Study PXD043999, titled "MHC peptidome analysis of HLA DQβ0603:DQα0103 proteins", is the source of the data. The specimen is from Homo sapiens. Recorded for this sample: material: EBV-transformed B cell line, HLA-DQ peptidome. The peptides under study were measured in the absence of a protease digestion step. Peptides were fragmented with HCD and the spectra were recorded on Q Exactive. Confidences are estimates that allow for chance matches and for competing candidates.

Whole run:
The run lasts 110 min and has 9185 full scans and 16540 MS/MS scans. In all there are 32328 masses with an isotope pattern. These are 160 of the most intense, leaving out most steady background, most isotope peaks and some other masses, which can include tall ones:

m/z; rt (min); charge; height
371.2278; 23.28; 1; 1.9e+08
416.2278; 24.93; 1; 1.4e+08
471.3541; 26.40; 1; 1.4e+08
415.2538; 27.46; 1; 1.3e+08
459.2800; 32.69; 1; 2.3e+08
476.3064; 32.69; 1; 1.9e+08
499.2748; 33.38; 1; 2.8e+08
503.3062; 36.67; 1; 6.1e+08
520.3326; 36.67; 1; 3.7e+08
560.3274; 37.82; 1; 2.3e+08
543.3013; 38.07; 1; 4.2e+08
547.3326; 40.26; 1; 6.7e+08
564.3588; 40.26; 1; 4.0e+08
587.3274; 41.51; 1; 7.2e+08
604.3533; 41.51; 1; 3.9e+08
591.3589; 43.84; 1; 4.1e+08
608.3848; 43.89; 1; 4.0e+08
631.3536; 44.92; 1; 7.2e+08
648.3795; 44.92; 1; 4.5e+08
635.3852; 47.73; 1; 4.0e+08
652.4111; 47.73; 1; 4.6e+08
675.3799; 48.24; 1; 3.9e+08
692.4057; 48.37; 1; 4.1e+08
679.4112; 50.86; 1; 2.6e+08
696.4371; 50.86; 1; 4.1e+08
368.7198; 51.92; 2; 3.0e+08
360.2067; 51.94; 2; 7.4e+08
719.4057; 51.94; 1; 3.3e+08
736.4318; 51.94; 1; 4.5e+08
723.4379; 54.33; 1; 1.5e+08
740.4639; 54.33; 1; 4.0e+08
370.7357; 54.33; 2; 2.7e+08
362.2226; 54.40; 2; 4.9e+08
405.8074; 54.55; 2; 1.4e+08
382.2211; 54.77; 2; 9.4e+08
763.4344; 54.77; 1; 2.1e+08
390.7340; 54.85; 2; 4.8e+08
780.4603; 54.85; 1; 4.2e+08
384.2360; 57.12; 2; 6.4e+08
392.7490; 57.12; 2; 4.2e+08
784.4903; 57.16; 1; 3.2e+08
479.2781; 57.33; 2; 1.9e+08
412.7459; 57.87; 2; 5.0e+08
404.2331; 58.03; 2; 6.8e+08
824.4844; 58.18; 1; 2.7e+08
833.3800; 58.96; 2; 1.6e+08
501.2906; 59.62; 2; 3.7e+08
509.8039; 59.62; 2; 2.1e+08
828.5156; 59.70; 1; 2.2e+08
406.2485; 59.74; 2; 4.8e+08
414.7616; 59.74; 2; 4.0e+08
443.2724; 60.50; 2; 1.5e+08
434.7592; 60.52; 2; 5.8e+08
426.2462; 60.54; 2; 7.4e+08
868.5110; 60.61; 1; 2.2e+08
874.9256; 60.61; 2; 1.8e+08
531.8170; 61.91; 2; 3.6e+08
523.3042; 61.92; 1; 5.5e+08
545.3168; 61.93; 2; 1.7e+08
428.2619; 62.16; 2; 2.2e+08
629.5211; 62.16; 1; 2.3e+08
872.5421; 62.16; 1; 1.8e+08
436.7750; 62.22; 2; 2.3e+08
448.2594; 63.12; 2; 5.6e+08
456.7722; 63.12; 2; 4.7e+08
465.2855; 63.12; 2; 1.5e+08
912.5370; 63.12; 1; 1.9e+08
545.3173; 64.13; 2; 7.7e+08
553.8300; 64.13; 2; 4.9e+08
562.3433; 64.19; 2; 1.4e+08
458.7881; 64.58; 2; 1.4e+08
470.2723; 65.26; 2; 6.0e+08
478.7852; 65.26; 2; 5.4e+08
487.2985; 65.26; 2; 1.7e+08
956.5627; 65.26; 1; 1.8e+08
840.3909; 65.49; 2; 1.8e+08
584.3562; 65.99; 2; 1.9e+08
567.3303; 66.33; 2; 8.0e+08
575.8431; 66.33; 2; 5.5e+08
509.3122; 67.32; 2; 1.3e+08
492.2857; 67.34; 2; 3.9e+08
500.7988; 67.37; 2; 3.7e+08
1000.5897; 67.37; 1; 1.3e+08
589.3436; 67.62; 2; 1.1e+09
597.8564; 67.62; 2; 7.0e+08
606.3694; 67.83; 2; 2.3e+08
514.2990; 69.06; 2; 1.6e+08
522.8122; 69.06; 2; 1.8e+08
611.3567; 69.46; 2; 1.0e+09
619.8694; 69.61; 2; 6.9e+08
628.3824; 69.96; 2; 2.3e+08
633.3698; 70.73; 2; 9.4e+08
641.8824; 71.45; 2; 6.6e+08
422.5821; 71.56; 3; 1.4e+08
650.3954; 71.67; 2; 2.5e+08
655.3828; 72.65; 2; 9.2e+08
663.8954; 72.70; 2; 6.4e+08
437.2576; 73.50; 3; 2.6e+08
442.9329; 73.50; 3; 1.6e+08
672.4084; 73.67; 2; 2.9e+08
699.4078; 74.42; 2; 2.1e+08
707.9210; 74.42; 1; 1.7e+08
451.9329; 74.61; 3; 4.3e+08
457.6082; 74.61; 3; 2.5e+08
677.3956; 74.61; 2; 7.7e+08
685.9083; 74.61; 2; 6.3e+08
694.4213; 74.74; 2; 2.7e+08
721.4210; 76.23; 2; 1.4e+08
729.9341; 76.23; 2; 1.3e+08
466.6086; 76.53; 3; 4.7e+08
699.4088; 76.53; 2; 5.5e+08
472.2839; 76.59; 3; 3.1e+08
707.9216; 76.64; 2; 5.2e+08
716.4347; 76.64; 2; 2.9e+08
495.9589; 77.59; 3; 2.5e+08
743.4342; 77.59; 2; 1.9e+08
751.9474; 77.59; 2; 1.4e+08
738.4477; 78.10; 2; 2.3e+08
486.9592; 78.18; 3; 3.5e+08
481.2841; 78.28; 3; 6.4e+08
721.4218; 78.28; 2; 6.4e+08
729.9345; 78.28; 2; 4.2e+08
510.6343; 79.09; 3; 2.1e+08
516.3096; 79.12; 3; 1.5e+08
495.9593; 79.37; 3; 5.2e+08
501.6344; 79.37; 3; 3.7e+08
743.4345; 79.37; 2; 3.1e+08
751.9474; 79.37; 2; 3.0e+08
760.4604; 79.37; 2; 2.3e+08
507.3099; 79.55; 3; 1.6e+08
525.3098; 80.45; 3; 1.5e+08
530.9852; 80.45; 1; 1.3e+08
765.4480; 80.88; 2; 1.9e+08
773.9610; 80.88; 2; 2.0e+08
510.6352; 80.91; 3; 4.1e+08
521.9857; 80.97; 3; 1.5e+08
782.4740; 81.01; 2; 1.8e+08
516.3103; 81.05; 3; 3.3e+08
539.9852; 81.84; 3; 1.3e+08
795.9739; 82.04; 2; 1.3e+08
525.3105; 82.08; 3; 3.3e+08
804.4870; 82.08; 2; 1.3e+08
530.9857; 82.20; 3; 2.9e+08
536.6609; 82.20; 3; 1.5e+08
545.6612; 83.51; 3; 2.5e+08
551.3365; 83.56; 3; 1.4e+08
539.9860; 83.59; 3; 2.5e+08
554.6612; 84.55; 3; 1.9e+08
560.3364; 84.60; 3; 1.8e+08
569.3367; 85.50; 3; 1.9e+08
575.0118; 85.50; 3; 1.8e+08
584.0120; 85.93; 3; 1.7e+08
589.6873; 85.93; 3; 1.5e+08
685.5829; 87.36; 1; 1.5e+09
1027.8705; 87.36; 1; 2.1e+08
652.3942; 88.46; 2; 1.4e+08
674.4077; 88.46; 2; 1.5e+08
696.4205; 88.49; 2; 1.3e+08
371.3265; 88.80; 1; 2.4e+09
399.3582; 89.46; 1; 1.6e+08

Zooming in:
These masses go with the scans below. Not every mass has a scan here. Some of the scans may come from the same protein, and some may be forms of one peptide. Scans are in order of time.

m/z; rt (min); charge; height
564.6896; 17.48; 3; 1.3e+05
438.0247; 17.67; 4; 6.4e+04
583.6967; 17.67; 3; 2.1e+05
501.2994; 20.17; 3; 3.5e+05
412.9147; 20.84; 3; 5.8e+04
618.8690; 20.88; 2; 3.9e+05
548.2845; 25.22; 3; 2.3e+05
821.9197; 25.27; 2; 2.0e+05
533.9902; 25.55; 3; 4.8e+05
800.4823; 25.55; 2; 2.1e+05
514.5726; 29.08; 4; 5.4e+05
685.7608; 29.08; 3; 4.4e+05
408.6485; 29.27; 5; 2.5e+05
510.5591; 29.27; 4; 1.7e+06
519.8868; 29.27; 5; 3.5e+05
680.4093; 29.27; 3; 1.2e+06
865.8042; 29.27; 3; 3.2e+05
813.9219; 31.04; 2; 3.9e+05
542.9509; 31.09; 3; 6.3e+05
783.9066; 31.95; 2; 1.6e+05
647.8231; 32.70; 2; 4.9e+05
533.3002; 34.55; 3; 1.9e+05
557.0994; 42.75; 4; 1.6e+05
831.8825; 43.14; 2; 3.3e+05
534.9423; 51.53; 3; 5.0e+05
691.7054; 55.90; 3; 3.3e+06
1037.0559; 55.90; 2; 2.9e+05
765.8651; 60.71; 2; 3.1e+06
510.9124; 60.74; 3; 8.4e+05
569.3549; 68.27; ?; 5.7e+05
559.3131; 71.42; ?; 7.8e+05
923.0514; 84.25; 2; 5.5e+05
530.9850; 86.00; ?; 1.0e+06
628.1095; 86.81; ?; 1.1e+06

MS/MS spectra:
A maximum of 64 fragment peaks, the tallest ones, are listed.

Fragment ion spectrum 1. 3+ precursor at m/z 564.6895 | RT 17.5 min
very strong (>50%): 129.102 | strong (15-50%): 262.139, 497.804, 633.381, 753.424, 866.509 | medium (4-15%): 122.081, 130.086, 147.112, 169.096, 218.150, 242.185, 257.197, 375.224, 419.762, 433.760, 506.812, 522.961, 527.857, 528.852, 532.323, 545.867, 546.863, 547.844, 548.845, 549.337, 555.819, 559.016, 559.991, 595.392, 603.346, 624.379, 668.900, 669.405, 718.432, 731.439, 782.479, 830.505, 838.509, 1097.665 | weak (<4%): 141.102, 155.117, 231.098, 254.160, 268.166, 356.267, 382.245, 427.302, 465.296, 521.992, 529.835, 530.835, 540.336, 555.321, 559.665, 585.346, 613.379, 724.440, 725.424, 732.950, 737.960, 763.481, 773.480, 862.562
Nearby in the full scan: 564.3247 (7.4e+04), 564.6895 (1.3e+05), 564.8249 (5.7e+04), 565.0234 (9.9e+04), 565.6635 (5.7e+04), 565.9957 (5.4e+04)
Proposed peptide: KKVAPAPAVVKKQEAK
How sure: 99%
Source protein: Large ribosomal subunit protein eL8 (RPL7A, P62424)
Peak assignments: 129.102 [b2^2]; 633.381 [y12^2]; 549.337 [y10^2]; 718.432 [y14^2]; 669.405 [y13^2 13C]; 782.479 [y15^2]; 668.900 [y13^2]; 731.439 [y6]; 147.112 [y1]; 1097.665 [y10]; 169.096 [internal AP]; 218.150 [y2]; 559.016 [parent-NH3^3]; 830.505 [y7]; 257.197 [b2]; 603.346 [y5]; 130.086 [y1-NH3]; 595.392 [b6]; 624.379 [y12-H2O^2]; 268.166 [internal VAP]; 141.102 [internal AP-CO]; 427.302 [b4]; 521.992 [y15^3]; 773.480 [b15^2]; 763.481 [b8]; 737.960 [b14^2]; 540.336 [y10-H2O^2]; 382.245 [b8^2]; 356.267 [b3]; 465.296 [y8^2]

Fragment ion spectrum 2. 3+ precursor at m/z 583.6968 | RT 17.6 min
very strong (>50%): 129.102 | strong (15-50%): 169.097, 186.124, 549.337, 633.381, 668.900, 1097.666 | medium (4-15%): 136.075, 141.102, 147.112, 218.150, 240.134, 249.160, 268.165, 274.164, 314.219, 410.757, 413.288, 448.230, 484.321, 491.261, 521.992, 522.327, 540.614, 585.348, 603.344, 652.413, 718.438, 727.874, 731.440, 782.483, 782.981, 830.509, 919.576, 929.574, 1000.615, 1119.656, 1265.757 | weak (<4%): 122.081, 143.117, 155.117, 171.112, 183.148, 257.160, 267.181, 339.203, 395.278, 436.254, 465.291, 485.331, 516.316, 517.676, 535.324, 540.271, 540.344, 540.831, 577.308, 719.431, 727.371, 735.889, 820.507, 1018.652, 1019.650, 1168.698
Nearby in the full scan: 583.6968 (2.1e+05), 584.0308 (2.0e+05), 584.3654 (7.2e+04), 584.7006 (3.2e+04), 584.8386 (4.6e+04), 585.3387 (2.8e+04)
Compared with scan 1, the neutral mass is about 57.02 Da heavier. Shared peaks include that scan's y8^2, y10, y10^2, y12^2, y13^2, y14^2, y15^2 and y15^3. Moved by the same mass: that scan's b2 to 314.219 (b3 here), b3 to 413.288 (b4 here), b4 to 484.321 (b5 here), b6 to 652.413 (b7 here), b8 to 820.507 (b9 here).
Proposed peptide: GKKVAPAPAVVKKQEAK
How sure: 99%
Source protein: Large ribosomal subunit protein eL8 (RPL7A, P62424)
Peak assignments: 129.102 [y1-H2O]; 549.337 [y10^2]; 633.381 [y12^2]; 668.900 [y13^2]; 186.124 [b2]; 169.097 [b2-NH3]; 1097.666 [y10]; 830.509 [y7]; 731.440 [y6]; 218.150 [y2]; 782.981 [y15^2 13C]; 413.288 [b4]; 603.344 [y5]; 718.438 [y14^2]; 782.483 [y15^2]; 484.321 [b5]; 268.165 [internal VAP]; 652.413 [b7]; 522.327 [y15^3 13C]; 410.757 [b9^2]; 147.112 [y1]; 521.992 [y15^3]; 314.219 [b3]; 240.134 [internal APA]; 1265.757 [y12]; 1000.615 [y9]; 929.574 [y8]; 919.576 [b10]; 395.278 [b4-H2O]; 339.203 [internal VAPA]; 465.291 [y8^2]; 257.160 [internal KQ]; 540.831 [y10-NH3^2]; 436.254 [internal PAPAV]; 171.112 [internal VA]; 820.507 [b9]; 535.324 [internal PAPAVV]; 143.117 [internal VA-CO]; 1019.650 [b11 13C]; 1168.698 [y11]; 1018.652 [b11]

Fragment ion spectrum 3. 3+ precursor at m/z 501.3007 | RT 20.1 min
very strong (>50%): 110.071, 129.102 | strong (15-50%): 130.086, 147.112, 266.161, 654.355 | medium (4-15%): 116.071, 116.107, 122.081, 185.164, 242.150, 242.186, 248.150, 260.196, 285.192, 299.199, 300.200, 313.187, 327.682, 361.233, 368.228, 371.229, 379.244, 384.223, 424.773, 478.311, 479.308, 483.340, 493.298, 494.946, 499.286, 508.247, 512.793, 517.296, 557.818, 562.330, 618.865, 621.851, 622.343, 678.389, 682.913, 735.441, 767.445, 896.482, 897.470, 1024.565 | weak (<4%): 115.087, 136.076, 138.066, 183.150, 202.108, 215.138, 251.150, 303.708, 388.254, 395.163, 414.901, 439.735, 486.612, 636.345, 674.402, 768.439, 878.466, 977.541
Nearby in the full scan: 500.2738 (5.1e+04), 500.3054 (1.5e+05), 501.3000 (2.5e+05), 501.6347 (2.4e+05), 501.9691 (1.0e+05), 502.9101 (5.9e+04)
Proposed peptide: HKIVKEIHEQLK
How sure: 99%
Source protein: 2'-5'-oligoadenylate synthase 2 (OAS2, P29728)
Peak assignments: 110.071 [imm H]; 129.102 [y1-H2O]; 147.112 [y1]; 654.355 [y5]; 130.086 [y1-NH3]; 266.161 [b2]; 517.296 [y4]; 621.851 [b10^2]; 618.865 [y10^2]; 327.682 [y5^2]; 248.150 [b2-H2O]; 682.913 [y11^2]; 512.793 [y8^2]; 896.482 [y7]; 384.223 [y6^2]; 767.445 [y6]; 562.330 [y9^2]; 260.196 [y2]; 242.150 [internal QL]; 361.233 [b3-H2O]; 368.228 [b6^2]; 379.244 [b3]; 1024.565 [y8]; 557.818 [b9^2]; 371.229 [y3-NH3]; 508.247 [internal IHEQ]; 678.389 [b11^2]; 499.286 [y4-H2O]; 493.298 [b8^2]; 735.441 [b6]; 478.311 [b4]; 424.773 [b7^2]; 242.186 [y2-H2O]; 878.466 [y7-H2O]; 303.708 [b5^2]; 636.345 [y5-H2O]; 395.163 [internal HEQ]; 251.150 [internal IH]; 439.735 [y7-H2O^2]; 674.402 [y11-NH3^2]; 388.254 [y3]

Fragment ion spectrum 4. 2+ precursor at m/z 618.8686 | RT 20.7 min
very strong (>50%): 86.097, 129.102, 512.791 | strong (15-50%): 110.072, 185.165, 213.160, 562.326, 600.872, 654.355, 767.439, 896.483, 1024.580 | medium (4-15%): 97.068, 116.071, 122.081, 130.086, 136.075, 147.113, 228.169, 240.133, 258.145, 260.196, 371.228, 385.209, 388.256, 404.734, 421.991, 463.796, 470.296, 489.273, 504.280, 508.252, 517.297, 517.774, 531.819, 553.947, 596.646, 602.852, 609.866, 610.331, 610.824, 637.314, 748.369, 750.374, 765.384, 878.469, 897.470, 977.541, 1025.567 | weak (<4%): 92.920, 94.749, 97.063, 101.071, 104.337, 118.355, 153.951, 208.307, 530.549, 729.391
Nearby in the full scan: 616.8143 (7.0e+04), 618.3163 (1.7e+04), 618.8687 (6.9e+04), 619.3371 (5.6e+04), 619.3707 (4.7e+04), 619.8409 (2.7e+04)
Relative to scan 3, this peptide measures about 265.16 Da lighter. Recurring here: scan 3's y3, y4, y5, y6, y7, y8, y8^2 and y9^2. Moved by the same mass, divided by the ion's charge: scan 3's b4 to 213.160 (b2 here), b10^2 to 489.273 (b8^2 here).
Proposed peptide: IVKEIHEQLK
How sure: 99%
Source protein: 2'-5'-oligoadenylate synthase 2 (OAS2, P29728)
Peak assignments: 129.102 [y1-H2O]; 512.791 [y8^2]; 86.097 [imm L/I]; 185.165 [a2]; 1024.580 [y8]; 896.483 [y7]; 654.355 [y5]; 767.439 [y6]; 562.326 [y9^2]; 213.160 [b2]; 110.072 [imm H]; 147.113 [y1]; 517.297 [y4]; 130.086 [y1-NH3]; 878.469 [y7-H2O]; 504.280 [y8-NH3^2]; 260.196 [y2]; 489.273 [b8^2]; 470.296 [b4]; 240.133 [internal KE-H2O]; 228.169 [internal VK]; 371.228 [y3-NH3]; 977.541 [b8]; 388.256 [y3]; 508.252 [internal IHEQ]; 609.866 [parent-H2O^2]; 258.145 [internal KE]; 101.071 [imm Q]

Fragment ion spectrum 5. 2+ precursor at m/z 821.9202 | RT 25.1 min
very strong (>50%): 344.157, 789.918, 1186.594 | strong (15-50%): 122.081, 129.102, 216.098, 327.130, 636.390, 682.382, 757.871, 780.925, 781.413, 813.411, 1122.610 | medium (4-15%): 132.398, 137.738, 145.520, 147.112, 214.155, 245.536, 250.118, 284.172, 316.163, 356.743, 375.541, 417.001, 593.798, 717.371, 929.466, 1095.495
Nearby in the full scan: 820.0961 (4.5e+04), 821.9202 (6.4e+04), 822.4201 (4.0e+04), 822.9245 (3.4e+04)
Proposed peptide: TNQIGTVNDRLM(ox)HK
How sure: 90%
Source protein: IST1 homolog (IST1, P53990)
Peak assignments: 789.918 [parent-CH4SO^2]; 344.157 [b3]; 1186.594 [y10]; 1122.610 [y10-CH4SO]; 813.411 [parent-NH3^2]; 216.098 [b2]; 327.130 [b3-NH3]; 129.102 [y1-H2O]; 929.466 [y7]; 593.798 [y10^2]; 316.163 [a3]; 284.172 [y2]; 147.112 [y1]

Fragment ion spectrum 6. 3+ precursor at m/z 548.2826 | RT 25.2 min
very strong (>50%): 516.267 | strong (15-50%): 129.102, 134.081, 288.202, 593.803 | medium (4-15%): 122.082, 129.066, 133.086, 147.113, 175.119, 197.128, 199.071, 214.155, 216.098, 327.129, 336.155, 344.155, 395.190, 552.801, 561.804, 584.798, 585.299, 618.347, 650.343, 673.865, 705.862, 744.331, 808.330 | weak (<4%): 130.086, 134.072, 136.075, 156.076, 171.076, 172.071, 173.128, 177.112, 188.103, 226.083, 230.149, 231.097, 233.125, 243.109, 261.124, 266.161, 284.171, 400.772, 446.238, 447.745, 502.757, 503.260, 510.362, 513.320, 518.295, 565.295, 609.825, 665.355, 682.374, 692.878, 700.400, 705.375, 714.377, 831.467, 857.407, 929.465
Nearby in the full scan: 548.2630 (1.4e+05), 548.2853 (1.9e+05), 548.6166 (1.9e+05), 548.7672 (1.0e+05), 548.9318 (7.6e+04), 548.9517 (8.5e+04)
Same neutral mass as scan 5, at another charge and at about the same time. The peaks in common include that scan's b2, b3, y1, y2, y7 and y10^2.
Proposed peptide: TNQIGTVNDRLM(ox)HK
How sure: 99%
Source protein: IST1 homolog (IST1, P53990)
Peak assignments: 129.102 [y1-H2O]; 593.803 [y10^2]; 561.804 [y10-CH4SO^2]; 216.098 [b2]; 344.155 [b3]; 650.343 [y11^2]; 705.862 [y12-NH3^2]; 618.347 [y11-CH4SO^2]; 147.113 [y1]; 327.129 [b3-NH3]; 199.071 [b2-NH3]; 585.299 [y10-H2O^2 13C]; 584.798 [y10-H2O^2]; 130.086 [y1-NH3]; 284.171 [y2]; 714.377 [b7]; 266.161 [y2-H2O]; 705.375 [y12-H2O^2]; 929.465 [y7]; 565.295 [y9^2]; 188.103 [a2]; 700.400 [y5]

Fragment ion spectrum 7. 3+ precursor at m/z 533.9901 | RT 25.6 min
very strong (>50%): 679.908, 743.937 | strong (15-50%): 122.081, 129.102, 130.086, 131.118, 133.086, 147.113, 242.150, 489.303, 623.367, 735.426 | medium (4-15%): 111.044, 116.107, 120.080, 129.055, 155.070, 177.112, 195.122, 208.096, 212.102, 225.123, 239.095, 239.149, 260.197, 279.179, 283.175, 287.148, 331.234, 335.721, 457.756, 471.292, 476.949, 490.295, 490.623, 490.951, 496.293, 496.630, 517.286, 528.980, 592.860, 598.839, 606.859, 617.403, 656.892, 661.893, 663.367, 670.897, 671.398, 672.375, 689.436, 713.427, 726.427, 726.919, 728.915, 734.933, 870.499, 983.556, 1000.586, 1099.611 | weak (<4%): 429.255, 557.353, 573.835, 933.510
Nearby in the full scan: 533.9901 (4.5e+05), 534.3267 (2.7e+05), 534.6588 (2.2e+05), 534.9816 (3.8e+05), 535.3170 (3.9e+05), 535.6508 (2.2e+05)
Proposed peptide: IQIVRGGSTAKGTALK
How sure: 99%
Source protein: 2'-5'-oligoadenylate synthase 2 (OAS2, P29728)
Peak assignments: 679.908 [y14^2]; 743.937 [y15^2]; 129.102 [y1-H2O]; 735.426 [y15-NH3^2]; 242.150 [b2]; 147.113 [y1]; 130.086 [y1-NH3]; 623.367 [y13^2]; 489.303 [y5]; 225.123 [b2-NH3]; 734.933 [y15-H2O^2]; 260.197 [y2]; 617.403 [y6]; 983.556 [b10]; 471.292 [y5-H2O]; 331.234 [y3]; 496.630 [y15^3 13C]; 496.293 [y15^3]; 573.835 [y12^2]
Probable second peptide in the scan: RSGKKLEDGPKFLK [z=3] - 429.255 [b4]; 557.353 [b5]; 689.436 [y6]; 933.510 [y8]

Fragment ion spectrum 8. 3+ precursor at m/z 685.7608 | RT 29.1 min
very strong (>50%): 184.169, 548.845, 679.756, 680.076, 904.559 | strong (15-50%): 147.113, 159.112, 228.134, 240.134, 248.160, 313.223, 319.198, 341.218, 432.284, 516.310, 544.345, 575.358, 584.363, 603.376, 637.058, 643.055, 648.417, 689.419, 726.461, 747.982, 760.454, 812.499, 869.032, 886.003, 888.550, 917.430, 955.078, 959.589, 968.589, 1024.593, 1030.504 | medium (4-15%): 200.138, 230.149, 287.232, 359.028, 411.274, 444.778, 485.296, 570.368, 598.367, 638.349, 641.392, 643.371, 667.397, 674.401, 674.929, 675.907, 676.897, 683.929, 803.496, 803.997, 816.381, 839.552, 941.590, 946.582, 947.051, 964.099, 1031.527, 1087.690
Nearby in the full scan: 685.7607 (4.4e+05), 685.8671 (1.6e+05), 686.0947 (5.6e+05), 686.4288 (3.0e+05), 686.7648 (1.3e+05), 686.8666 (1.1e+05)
Proposed peptide: SVARIAKLEKAKAKELATK
How sure: 99%
Source protein: Large ribosomal subunit protein eL8 (RPL7A, P62424)
Peak assignments: 679.756 [parent-H2O^3]; 904.559 [b17^2]; 548.845 [b10^2]; 968.589 [b9]; 248.160 [y2]; 584.363 [b11^2]; 959.589 [y9]; 760.454 [y7]; 955.078 [b18^2]; 648.417 [b12^2]; 575.358 [b11-H2O^2]; 888.550 [y8]; 147.113 [y1]; 869.032 [b16^2]; 726.461 [b7]; 432.284 [y4]; 544.345 [y10^2]; 812.499 [b15^2]; 159.112 [a2]; 319.198 [y3]; 689.419 [y6]; 313.223 [internal IAK]; 747.982 [b14^2]; 240.134 [b3-H2O]; 839.552 [b8]; 230.149 [a3]; 674.929 [b13-H2O^2]; 683.929 [b13^2]; 411.274 [b8-H2O^2]; 570.368 [a6]; 598.367 [b6]; 200.138 [internal AK]; 803.997 [b15-H2O^2 13C]; 1087.690 [y10]; 444.778 [y8^2]; 803.496 [b15-H2O^2]

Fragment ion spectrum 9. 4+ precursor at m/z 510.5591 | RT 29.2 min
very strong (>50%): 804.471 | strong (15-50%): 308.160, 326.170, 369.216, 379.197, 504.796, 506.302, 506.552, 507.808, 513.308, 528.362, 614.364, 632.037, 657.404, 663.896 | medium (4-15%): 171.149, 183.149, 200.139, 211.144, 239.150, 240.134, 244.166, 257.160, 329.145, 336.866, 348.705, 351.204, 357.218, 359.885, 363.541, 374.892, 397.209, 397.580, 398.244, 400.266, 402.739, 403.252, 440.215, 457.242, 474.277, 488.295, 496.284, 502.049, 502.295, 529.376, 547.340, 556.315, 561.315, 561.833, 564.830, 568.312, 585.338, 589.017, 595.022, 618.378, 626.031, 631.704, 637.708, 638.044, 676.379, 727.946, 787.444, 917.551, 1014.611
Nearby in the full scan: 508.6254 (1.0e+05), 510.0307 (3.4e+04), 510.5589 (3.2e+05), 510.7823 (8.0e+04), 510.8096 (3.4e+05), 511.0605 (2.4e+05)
Proposed peptide: KQEAKKVVNPLFEKRPK
How sure: 99%
Source protein: Large ribosomal subunit protein eL8 (RPL7A, P62424)
Peak assignments: 804.471 [y6]; 513.308 [b9^2]; 506.552 [parent-NH3^4 13C]; 506.302 [parent-NH3^4]; 657.404 [y5]; 528.362 [y4]; 504.796 [b9-NH3^2]; 507.808 [y8^2]; 663.896 [y11^2]; 614.364 [y10^2]; 632.037 [b16^3 13C]; 1014.611 [y8]; 400.266 [y3]; 564.830 [y9^2]; 183.149 [internal PL-CO]; 402.739 [y6^2]; 561.833 [b10^2]; 374.892 [b10^3]; 240.134 [b2-NH3]; 638.044 [y16^3 13C]; 727.946 [y12^2]; 244.166 [y2]; 585.338 [b5]; 357.218 [b6^2]; 637.708 [y16^3]; 631.704 [b16^3]; 618.378 [b11^2]; 348.705 [b6-NH3^2]; 787.444 [y6-NH3]; 917.551 [y7]; 211.144 [internal PL]; 556.315 [y9-NH3^2]; 440.215 [b4-NH3]; 457.242 [b4]; 561.315 [internal FEKR]; 257.160 [b2]; 200.139 [internal AK]; 398.244 [b7-NH3^2]; 239.150 [b2-H2O]; 568.312 [b5-NH3]; 329.145 [internal QEA]; 595.022 [y15^3]

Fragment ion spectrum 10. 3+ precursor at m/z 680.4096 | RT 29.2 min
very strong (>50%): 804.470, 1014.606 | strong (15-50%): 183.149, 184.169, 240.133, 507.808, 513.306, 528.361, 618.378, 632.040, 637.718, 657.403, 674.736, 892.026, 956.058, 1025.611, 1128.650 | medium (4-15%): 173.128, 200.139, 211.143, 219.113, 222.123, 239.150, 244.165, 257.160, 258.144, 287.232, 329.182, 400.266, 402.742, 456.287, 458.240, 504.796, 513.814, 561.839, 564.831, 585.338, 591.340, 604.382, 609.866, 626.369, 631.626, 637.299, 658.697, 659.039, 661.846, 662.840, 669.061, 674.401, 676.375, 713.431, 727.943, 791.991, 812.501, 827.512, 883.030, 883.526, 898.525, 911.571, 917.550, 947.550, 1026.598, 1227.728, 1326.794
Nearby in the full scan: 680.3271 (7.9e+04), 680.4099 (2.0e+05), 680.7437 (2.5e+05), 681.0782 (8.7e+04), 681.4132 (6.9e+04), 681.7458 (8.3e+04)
Same neutral mass as scan 9, at another charge and at about the same time. The peaks in common include scan 9's y5, y6, y6^2, y7, y8, y8^2, y9^2 and y12^2.
Proposed peptide: KQEAKKVVNPLFEKRPK
How sure: 99%
Source protein: Large ribosomal subunit protein eL8 (RPL7A, P62424)
Peak assignments: 804.470 [y6]; 1014.606 [y8]; 507.808 [y8^2]; 674.736 [parent-NH3^3]; 528.361 [y4]; 657.403 [y5]; 892.026 [y15^2]; 1128.650 [y9]; 240.133 [b2-NH3]; 513.306 [b9^2]; 1025.611 [b9]; 956.058 [y16^2]; 183.149 [internal PL-CO]; 618.378 [b11^2]; 239.150 [b2-H2O]; 947.550 [y16-NH3^2]; 727.943 [y12^2]; 1227.728 [y10]; 564.831 [y9^2]; 827.512 [y14^2]; 917.550 [y7]; 911.571 [b8]; 585.338 [b5]; 400.266 [y3]; 244.165 [y2]; 456.287 [b8^2]; 504.796 [b9-NH3^2]; 329.182 [internal EAK]; 674.401 [parent-H2O^3]; 1326.794 [y11]; 561.839 [b10^2]; 883.526 [y15-NH3^2]; 402.742 [y6^2]; 258.144 [internal EK]; 257.160 [b2]; 812.501 [b7]; 898.525 [b15^2]; 713.431 [b6]; 791.991 [y13^2]; 211.143 [internal PL]; 609.866 [b11-NH3^2]; 883.030 [y15-H2O^2]; 200.139 [internal AK]

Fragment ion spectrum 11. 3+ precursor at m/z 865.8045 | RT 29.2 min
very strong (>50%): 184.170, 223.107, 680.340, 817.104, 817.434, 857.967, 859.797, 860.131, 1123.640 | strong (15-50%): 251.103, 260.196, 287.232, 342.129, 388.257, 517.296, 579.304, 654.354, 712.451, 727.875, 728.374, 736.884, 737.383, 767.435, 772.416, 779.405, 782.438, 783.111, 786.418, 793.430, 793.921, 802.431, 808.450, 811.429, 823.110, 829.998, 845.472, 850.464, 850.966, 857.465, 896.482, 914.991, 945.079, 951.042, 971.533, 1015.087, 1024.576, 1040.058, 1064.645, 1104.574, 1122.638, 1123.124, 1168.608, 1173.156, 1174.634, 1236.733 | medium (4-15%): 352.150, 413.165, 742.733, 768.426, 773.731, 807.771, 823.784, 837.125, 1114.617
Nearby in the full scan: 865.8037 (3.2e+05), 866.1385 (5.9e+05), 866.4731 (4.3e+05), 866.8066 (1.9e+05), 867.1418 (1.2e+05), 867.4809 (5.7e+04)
Relative to scan 3, this peptide measures about 1093.51 Da heavier. The peaks in common include that scan's y2, y3, y4, y5, y6, y7 and y8. Moved by the same mass, divided by the ion's charge: scan 3's b5^2 to 850.464 (b14^2 here), b6^2 to 914.991 (b15^2 here), b7^2 to 971.533 (b16^2 here), b8^2 to 1040.058 (b17^2 here), b9^2 to 1104.574 (b18^2 here).
Proposed peptide: SYTSQKNERHKIVKEIHEQLK
How sure: 99%
Source protein: 2'-5'-oligoadenylate synthase 2 (OAS2, P29728)
Peak assignments: 860.131 [parent-NH3^3]; 223.107 [a2]; 680.340 [b11^2]; 1123.640 [y9]; 859.797 [parent-H2O^3]; 786.418 [b13^2]; 737.383 [b12^2 13C]; 728.374 [b12-NH3^2]; 896.482 [y7]; 727.875 [b12-H2O^2]; 1236.733 [y10]; 736.884 [b12^2]; 251.103 [b2]; 1024.576 [y8]; 1173.156 [y19^2]; 1122.638 [y18^2]; 782.438 [y19^3]; 654.354 [y5]; 1104.574 [b18^2]; 767.435 [y6]; 951.042 [y15^2]; 260.196 [y2]; 517.296 [y4]; 1040.058 [b17^2]; 388.257 [y3]; 850.966 [b14^2 13C]; 971.533 [b16^2]; 1168.608 [b19^2]; 1015.087 [y16^2]; 914.991 [b15^2]; 850.464 [b14^2]; 352.150 [b3]

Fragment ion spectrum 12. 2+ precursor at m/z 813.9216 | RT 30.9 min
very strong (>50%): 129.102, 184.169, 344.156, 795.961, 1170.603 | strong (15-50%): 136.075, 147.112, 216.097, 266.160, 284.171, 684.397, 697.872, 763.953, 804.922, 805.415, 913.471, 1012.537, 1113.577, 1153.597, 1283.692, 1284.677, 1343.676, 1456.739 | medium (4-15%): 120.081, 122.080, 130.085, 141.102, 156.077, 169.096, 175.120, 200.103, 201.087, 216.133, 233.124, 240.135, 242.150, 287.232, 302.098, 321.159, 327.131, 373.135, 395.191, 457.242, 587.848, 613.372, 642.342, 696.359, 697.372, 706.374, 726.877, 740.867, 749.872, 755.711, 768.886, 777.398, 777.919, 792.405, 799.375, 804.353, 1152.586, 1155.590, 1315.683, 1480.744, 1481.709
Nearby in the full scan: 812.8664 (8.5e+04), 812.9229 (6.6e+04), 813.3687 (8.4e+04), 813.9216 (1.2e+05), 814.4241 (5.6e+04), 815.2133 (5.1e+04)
Relative to scan 5, the neutral mass is about 16.00 Da lighter. Shared peaks include scan 5's b2, b3, y1 and y2. Shifted by that mass: that scan's y7 to 913.471, y10 to 1170.603.
Proposed peptide: TNQIGTVNDRLMHK
How sure: 99%
Source protein: IST1 homolog (IST1, P53990)
Peak assignments: 1170.603 [y10]; 344.156 [b3]; 129.102 [y1-H2O]; 805.415 [parent-NH3^2]; 1283.692 [y11]; 804.922 [parent-H2O^2]; 284.171 [y2]; 216.097 [b2]; 1343.676 [b12]; 684.397 [y5]; 266.160 [y2-H2O]; 913.471 [y7]; 1012.537 [y8]; 697.872 [y12-NH3^2]; 1153.597 [y10-NH3]; 1113.577 [y9]; 147.112 [y1]; 706.374 [y12^2]; 1315.683 [a12]; 1152.586 [y10-H2O]; 457.242 [b4]; 740.867 [b13^2]; 697.372 [y12-H2O^2]; 327.131 [b3-NH3]; 130.085 [y1-NH3]; 1480.744 [b13]; 242.150 [internal QI]; 642.342 [y11^2]; 696.359 [b7-H2O]

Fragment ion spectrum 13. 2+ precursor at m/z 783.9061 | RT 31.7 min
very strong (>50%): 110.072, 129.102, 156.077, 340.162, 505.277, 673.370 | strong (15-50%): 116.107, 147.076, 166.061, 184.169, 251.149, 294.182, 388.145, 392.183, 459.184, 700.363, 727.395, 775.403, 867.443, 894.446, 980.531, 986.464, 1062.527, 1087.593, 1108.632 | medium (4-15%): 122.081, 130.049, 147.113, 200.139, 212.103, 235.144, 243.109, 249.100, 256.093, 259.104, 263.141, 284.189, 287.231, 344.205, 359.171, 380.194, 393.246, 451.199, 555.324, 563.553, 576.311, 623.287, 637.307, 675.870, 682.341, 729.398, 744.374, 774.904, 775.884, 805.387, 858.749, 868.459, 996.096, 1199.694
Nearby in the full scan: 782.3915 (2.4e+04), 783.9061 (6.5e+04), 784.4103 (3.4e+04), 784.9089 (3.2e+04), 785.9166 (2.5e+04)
Proposed peptide: (ac)-SSGNAKIGHPAPNFK
How sure: 99%
Source protein: Peroxiredoxin-1 (PRDX1, Q06830)
Peak assignments: 505.277 [y4]; 673.370 [y6]; 129.102 [y1-H2O]; 110.072 [imm H]; 1062.527 [b11]; 867.443 [y8]; 294.182 [y2]; 459.184 [b5]; 894.446 [b9]; 980.531 [y9]; 388.145 [b4]; 700.363 [b7]; 1108.632 [y10]; 775.403 [parent-NH3^2]; 380.194 [internal PAPN]; 259.104 [internal SGN]; 243.109 [internal GNA]; 774.904 [parent-H2O^2]; 682.341 [b7-H2O]; 212.103 [internal PN]; 147.113 [y1]; 675.870 [y13^2]; 576.311 [y5]; 637.307 [b13^2]; 200.139 [internal AK]; 256.093 [b3-H2O]; 359.171 [internal PNF]; 130.049 [b1]

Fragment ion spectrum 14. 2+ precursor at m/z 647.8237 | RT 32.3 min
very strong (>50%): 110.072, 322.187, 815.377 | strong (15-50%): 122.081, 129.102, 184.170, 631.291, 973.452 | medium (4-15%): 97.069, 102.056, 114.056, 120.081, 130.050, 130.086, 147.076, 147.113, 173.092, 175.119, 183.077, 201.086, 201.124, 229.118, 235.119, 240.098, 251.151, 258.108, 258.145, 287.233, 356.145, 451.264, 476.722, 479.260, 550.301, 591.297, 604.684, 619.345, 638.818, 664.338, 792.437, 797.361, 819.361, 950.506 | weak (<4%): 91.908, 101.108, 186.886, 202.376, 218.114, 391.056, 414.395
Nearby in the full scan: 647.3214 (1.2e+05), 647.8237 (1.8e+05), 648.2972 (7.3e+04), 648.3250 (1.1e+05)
Proposed peptide: (ac)-ASGSGTKNLDFR
How sure: 99%
Source protein: Zinc finger matrin-type protein 2 (ZMAT2, Q96NC0)
Peak assignments: 322.187 [y2]; 973.452 [b10]; 664.338 [y5]; 591.297 [y11^2]; 638.818 [parent-H2O^2]; 175.119 [y1]; 950.506 [y8]; 240.098 [b3-H2O]; 258.108 [b3]; 114.056 [b1]; 120.081 [imm F]; 183.077 [b2-H2O]; 173.092 [a2]; 792.437 [y6]; 550.301 [y4]; 201.086 [b2]; 101.108 [imm K]

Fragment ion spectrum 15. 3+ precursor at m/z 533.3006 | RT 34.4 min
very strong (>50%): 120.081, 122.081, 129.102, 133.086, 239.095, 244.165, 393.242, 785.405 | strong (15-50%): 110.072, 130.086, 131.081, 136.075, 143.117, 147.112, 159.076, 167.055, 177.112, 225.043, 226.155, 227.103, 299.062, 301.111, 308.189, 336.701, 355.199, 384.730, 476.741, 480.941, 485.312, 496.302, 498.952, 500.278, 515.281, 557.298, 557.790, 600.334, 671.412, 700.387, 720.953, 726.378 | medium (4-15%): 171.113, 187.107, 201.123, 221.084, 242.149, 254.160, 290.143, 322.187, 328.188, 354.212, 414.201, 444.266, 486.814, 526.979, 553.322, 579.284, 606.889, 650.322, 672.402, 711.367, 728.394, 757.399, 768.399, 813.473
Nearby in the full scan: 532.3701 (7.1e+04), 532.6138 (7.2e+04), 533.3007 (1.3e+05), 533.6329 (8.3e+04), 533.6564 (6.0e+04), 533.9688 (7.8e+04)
Proposed peptide: RPKNFGIGQDIQPK
How sure: 99%
Source protein: Large ribosomal subunit protein eL8 (RPL7A, P62424)
Peak assignments: 129.102 [y1-H2O]; 244.165 [y2]; 785.405 [y7]; 120.081 [imm F]; 700.387 [b6]; 147.112 [y1]; 726.378 [b13^2]; 600.334 [y5]; 557.298 [b10^2]; 485.312 [y4]; 130.086 [y1-NH3]; 301.111 [internal GQD]; 355.199 [y3-NH3]; 496.302 [b4]; 226.155 [y2-H2O]; 354.212 [y3-H2O]; 768.399 [y7-NH3]; 414.201 [internal IGQD]; 813.473 [b7]; 254.160 [b2]; 728.394 [y6]; 711.367 [y6-NH3]; 322.187 [b5^2]

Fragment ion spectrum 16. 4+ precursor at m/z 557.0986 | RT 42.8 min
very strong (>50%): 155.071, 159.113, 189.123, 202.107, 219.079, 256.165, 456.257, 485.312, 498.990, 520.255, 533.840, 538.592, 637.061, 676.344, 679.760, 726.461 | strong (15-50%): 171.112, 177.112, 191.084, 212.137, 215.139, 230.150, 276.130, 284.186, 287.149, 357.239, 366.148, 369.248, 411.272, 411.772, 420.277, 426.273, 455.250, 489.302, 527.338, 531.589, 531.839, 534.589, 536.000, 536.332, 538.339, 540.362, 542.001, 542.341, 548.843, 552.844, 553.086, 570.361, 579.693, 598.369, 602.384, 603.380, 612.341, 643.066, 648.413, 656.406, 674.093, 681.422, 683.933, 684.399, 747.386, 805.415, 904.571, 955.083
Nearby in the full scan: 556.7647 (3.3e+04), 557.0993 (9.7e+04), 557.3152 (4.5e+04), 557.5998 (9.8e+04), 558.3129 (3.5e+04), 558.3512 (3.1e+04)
Compared with scan 8, the neutral mass is about 170.10 Da heavier. Shared peaks include that scan's b6, b7, b10^2, b12^2, b13^2, b17^2 and b18^2. Shifted by that mass: that scan's y3 to 489.302 (y5 here), y4 to 602.384 (y6 here).
Proposed peptide: SVARIAKLEKAKAKELATKLG
How sure: 99%
Source protein: Large ribosomal subunit protein eL8 (RPL7A, P62424)
Peak assignments: 159.113 [y3^2]; 498.990 [b14^3]; 189.123 [y2]; 726.461 [b7]; 637.061 [b18^3]; 679.760 [b19^3]; 955.083 [b18^2]; 420.277 [b8^2]; 489.302 [y5]; 230.150 [a3]; 598.369 [b6]; 603.380 [b17^3]; 683.933 [b13^2]; 542.001 [b15^3]; 411.272 [b8-H2O^2]; 171.112 [y2-H2O]; 579.693 [b16^3]; 648.413 [b12^2]; 904.571 [b17^2]; 527.338 [b5]; 552.844 [parent-NH3^4]; 548.843 [b10^2]; 602.384 [y6]

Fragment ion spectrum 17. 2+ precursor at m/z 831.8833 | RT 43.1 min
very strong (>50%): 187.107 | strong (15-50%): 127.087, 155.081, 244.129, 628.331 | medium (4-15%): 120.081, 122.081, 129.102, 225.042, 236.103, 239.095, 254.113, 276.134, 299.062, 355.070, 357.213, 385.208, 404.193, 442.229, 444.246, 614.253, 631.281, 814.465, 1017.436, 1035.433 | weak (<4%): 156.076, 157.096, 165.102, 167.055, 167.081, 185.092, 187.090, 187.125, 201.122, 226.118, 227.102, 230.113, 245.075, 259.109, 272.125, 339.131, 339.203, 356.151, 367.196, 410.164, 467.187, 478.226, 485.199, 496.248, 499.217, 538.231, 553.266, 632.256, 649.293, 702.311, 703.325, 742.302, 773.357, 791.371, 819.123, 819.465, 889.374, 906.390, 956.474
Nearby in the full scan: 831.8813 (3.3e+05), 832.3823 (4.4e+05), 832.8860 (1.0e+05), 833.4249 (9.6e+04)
Proposed peptide: FQQSGTAADEPSSLGPA
How sure: 99%
Source protein: Peroxisomal membrane protein PEX14 (PEX14, O75381)
Peak assignments: 187.107 [y2]; 244.129 [y3]; 155.081 [internal GP]; 628.331 [y7]; 127.087 [internal GP-CO]; 276.134 [b2]; 120.081 [imm F]; 357.213 [y4]; 404.193 [b3]; 1035.433 [b10]; 442.229 [internal PSSLG]; 1017.436 [b10-H2O]; 385.208 [internal PSSL]; 254.113 [internal PSS-H2O]; 444.246 [y5]; 631.281 [b6-H2O]; 226.118 [y3-H2O]; 185.092 [internal PS]; 339.203 [y4-H2O]; 227.102 [internal EP]; 906.390 [b9]; 272.125 [internal PSS]; 791.371 [b8]; 773.357 [b8-H2O]; 201.122 [internal SL]; 889.374 [b9-NH3]; 259.109 [b2-NH3]; 230.113 [internal GTA]; 167.081 [internal PS-H2O]; 157.096 [internal PS-CO]; 649.293 [b6]; 245.075 [internal DE]

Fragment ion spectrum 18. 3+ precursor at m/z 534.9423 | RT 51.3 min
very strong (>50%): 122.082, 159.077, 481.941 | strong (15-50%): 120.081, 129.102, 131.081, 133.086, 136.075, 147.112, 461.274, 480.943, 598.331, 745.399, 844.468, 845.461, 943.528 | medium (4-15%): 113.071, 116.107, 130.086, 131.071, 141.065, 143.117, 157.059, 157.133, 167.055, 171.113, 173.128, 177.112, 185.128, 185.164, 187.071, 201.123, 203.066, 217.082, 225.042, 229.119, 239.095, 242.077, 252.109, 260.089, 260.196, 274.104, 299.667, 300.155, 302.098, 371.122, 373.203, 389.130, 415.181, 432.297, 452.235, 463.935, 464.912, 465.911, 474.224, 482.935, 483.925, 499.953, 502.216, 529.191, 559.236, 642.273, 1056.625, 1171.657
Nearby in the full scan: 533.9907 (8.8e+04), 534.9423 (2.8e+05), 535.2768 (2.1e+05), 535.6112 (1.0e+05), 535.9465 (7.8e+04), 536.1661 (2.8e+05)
Proposed peptide: TGSDADLVVFHNSLK
How sure: 99%
Source protein: 2'-5'-oligoadenylate synthase 2 (OAS2, P29728)
Peak assignments: 159.077 [b2]; 844.468 [y7]; 745.399 [y6]; 129.102 [y1-H2O]; 131.081 [a2]; 598.331 [y5]; 120.081 [imm F]; 943.528 [y8]; 147.112 [y1]; 461.274 [y4]; 389.130 [internal SDAD]; 302.098 [internal DAD]; 130.086 [y1-NH3]; 415.181 [internal DADL]; 1056.625 [y9]; 300.155 [internal ADL]; 1171.657 [y10]; 260.089 [internal GSD]; 373.203 [y6^2]; 141.065 [b2-H2O]; 642.273 [b7-H2O]; 242.077 [internal GSD-H2O]; 529.191 [b6-H2O]; 274.104 [internal SDA]; 299.667 [y5^2]; 260.196 [y2]

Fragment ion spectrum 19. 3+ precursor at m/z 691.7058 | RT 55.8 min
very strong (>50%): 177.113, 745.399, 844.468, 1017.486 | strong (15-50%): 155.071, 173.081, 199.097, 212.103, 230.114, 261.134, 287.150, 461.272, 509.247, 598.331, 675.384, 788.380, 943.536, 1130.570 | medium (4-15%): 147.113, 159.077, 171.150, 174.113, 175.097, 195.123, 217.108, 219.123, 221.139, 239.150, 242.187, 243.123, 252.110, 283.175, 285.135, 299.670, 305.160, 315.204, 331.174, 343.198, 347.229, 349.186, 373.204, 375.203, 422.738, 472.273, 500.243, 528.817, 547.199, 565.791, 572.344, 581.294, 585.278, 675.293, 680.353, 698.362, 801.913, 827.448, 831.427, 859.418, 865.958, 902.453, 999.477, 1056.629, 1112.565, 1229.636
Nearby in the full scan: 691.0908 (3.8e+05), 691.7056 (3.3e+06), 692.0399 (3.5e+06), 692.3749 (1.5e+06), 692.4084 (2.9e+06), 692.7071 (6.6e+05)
Against scan 18, this peptide measures about 470.29 Da heavier. The peaks in common include that scan's y4, y5, y5^2, y6, y6^2, y7, y8 and y9.
Proposed peptide: GTALKTGSDADLVVFHNSLK
How sure: 99%
Source protein: 2'-5'-oligoadenylate synthase 2 (OAS2, P29728)
Peak assignments: 844.468 [y7]; 1017.486 [b11]; 745.399 [y6]; 212.103 [b3-H2O]; 598.331 [y5]; 943.536 [y8]; 1130.570 [b12]; 461.272 [y4]; 230.114 [b3]; 509.247 [b11^2]; 147.113 [y1]; 865.958 [y16^2]; 422.738 [y7^2]; 343.198 [b4]; 500.243 [b11-H2O^2]; 831.427 [b9]; 373.204 [y6^2]; 999.477 [b11-H2O]; 315.204 [a4]; 1056.629 [y9]; 159.077 [b2]; 572.344 [b6]; 801.913 [y15^2]; 472.273 [y8^2]; 1229.636 [b13]; 285.135 [internal FH]; 902.453 [b10]; 242.187 [y2-H2O]; 252.110 [internal HN]; 1112.565 [b12-H2O]; 347.229 [y3]; 827.448 [y7-NH3]; 299.670 [y5^2]; 528.817 [y9^2]; 565.791 [b12^2]

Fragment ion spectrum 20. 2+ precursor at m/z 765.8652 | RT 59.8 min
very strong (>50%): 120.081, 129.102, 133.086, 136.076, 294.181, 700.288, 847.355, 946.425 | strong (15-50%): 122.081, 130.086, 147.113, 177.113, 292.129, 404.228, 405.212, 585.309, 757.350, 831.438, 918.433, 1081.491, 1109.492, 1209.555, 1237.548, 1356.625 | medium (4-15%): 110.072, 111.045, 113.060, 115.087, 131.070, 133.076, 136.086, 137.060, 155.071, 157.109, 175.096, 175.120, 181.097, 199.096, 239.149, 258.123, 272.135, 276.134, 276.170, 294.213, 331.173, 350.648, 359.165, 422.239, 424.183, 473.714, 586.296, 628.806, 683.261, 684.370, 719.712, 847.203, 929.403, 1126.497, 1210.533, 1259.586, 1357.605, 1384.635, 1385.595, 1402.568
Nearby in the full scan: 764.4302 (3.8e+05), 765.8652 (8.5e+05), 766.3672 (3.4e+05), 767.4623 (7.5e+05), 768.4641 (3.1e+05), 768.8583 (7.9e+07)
Proposed peptide: RDSPEDFVYQFK
How sure: 99%
Source protein: HLA class II histocompatibility antigen, DQ beta 1 chain (HLA-DQB1, P01920)
Peak assignments: 946.425 [b8]; 700.288 [b6]; 136.076 [imm Y]; 120.081 [imm F]; 294.181 [y2]; 129.102 [y1-H2O]; 847.355 [b7]; 1109.492 [b9]; 1237.548 [b10]; 147.113 [y1]; 918.433 [a8]; 405.212 [y3-NH3]; 292.129 [internal YQ]; 130.086 [y1-NH3]; 1081.491 [a9]; 1209.555 [a10]; 757.350 [parent-NH3^2]; 404.228 [y3-H2O]; 831.438 [y6]; 272.135 [b2]; 422.239 [y3]; 473.714 [b8^2]; 424.183 [b7^2]; 276.170 [y2-H2O]; 1357.605 [y11-NH3]; 359.165 [b3]; 683.261 [b6-NH3]; 929.403 [b8-NH3]; 331.173 [a3]; 350.648 [b6^2]; 1259.586 [y10]; 684.370 [y5]; 276.134 [internal QF]

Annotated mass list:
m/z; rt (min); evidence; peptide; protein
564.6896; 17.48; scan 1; KKVAPAPAVVKKQEAK; RPL7A
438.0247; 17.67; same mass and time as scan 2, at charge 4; GKKVAPAPAVVKKQEAK; RPL7A
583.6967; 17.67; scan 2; GKKVAPAPAVVKKQEAK; RPL7A
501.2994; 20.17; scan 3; HKIVKEIHEQLK; OAS2
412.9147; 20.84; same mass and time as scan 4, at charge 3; IVKEIHEQLK; OAS2
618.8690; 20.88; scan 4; IVKEIHEQLK; OAS2
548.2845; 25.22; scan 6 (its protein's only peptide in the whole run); TNQIGTVNDRLM(ox)HK; IST1 (rests on one peptide)
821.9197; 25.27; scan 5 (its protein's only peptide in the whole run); TNQIGTVNDRLM(ox)HK; IST1 (rests on one peptide)
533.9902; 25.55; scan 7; IQIVRGGSTAKGTALK; OAS2
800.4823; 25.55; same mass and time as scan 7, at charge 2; IQIVRGGSTAKGTALK; OAS2
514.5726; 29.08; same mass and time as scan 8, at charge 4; SVARIAKLEKAKAKELATK; RPL7A
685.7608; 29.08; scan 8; SVARIAKLEKAKAKELATK; RPL7A
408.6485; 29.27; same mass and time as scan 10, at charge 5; KQEAKKVVNPLFEKRPK; RPL7A
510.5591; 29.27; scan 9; KQEAKKVVNPLFEKRPK; RPL7A
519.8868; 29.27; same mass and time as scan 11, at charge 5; SYTSQKNERHKIVKEIHEQLK; OAS2
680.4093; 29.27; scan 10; KQEAKKVVNPLFEKRPK; RPL7A
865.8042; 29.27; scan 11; SYTSQKNERHKIVKEIHEQLK; OAS2
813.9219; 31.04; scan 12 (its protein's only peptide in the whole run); TNQIGTVNDRLMHK; IST1 (rests on one peptide)
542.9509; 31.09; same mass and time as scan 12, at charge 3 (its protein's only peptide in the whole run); TNQIGTVNDRLMHK; IST1 (rests on one peptide)
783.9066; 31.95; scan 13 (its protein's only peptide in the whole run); (ac)-SSGNAKIGHPAPNFK; PRDX1 (rests on one peptide)
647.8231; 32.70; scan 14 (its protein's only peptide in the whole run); (ac)-ASGSGTKNLDFR; ZMAT2 (rests on one peptide)
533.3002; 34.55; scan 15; RPKNFGIGQDIQPK; RPL7A
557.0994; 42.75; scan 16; SVARIAKLEKAKAKELATKLG; RPL7A
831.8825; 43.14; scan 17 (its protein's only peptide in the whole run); FQQSGTAADEPSSLGPA; PEX14 (rests on one peptide)
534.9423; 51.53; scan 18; TGSDADLVVFHNSLK; OAS2
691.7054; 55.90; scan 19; GTALKTGSDADLVVFHNSLK; OAS2
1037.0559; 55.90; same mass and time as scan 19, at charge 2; GTALKTGSDADLVVFHNSLK; OAS2
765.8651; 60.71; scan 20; RDSPEDFVYQFK; HLA-DQB1
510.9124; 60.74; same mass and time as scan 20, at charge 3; RDSPEDFVYQFK; HLA-DQB1
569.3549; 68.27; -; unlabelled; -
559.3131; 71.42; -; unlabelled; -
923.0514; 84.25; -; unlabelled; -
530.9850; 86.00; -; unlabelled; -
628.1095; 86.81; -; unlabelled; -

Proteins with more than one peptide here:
- Scans 1, 2, 8, 9, 10, 15 and 16: 6 peptides of Large ribosomal subunit protein eL8 (RPL7A, P62424). These scans cover residues 9-48 and 246-266 of its 266 residues.
- Scans 3, 4, 7, 11, 18 and 19: 6 peptides of 2'-5'-oligoadenylate synthase 2 (OAS2, P29728). These scans cover residues 389-440 of its 719 residues.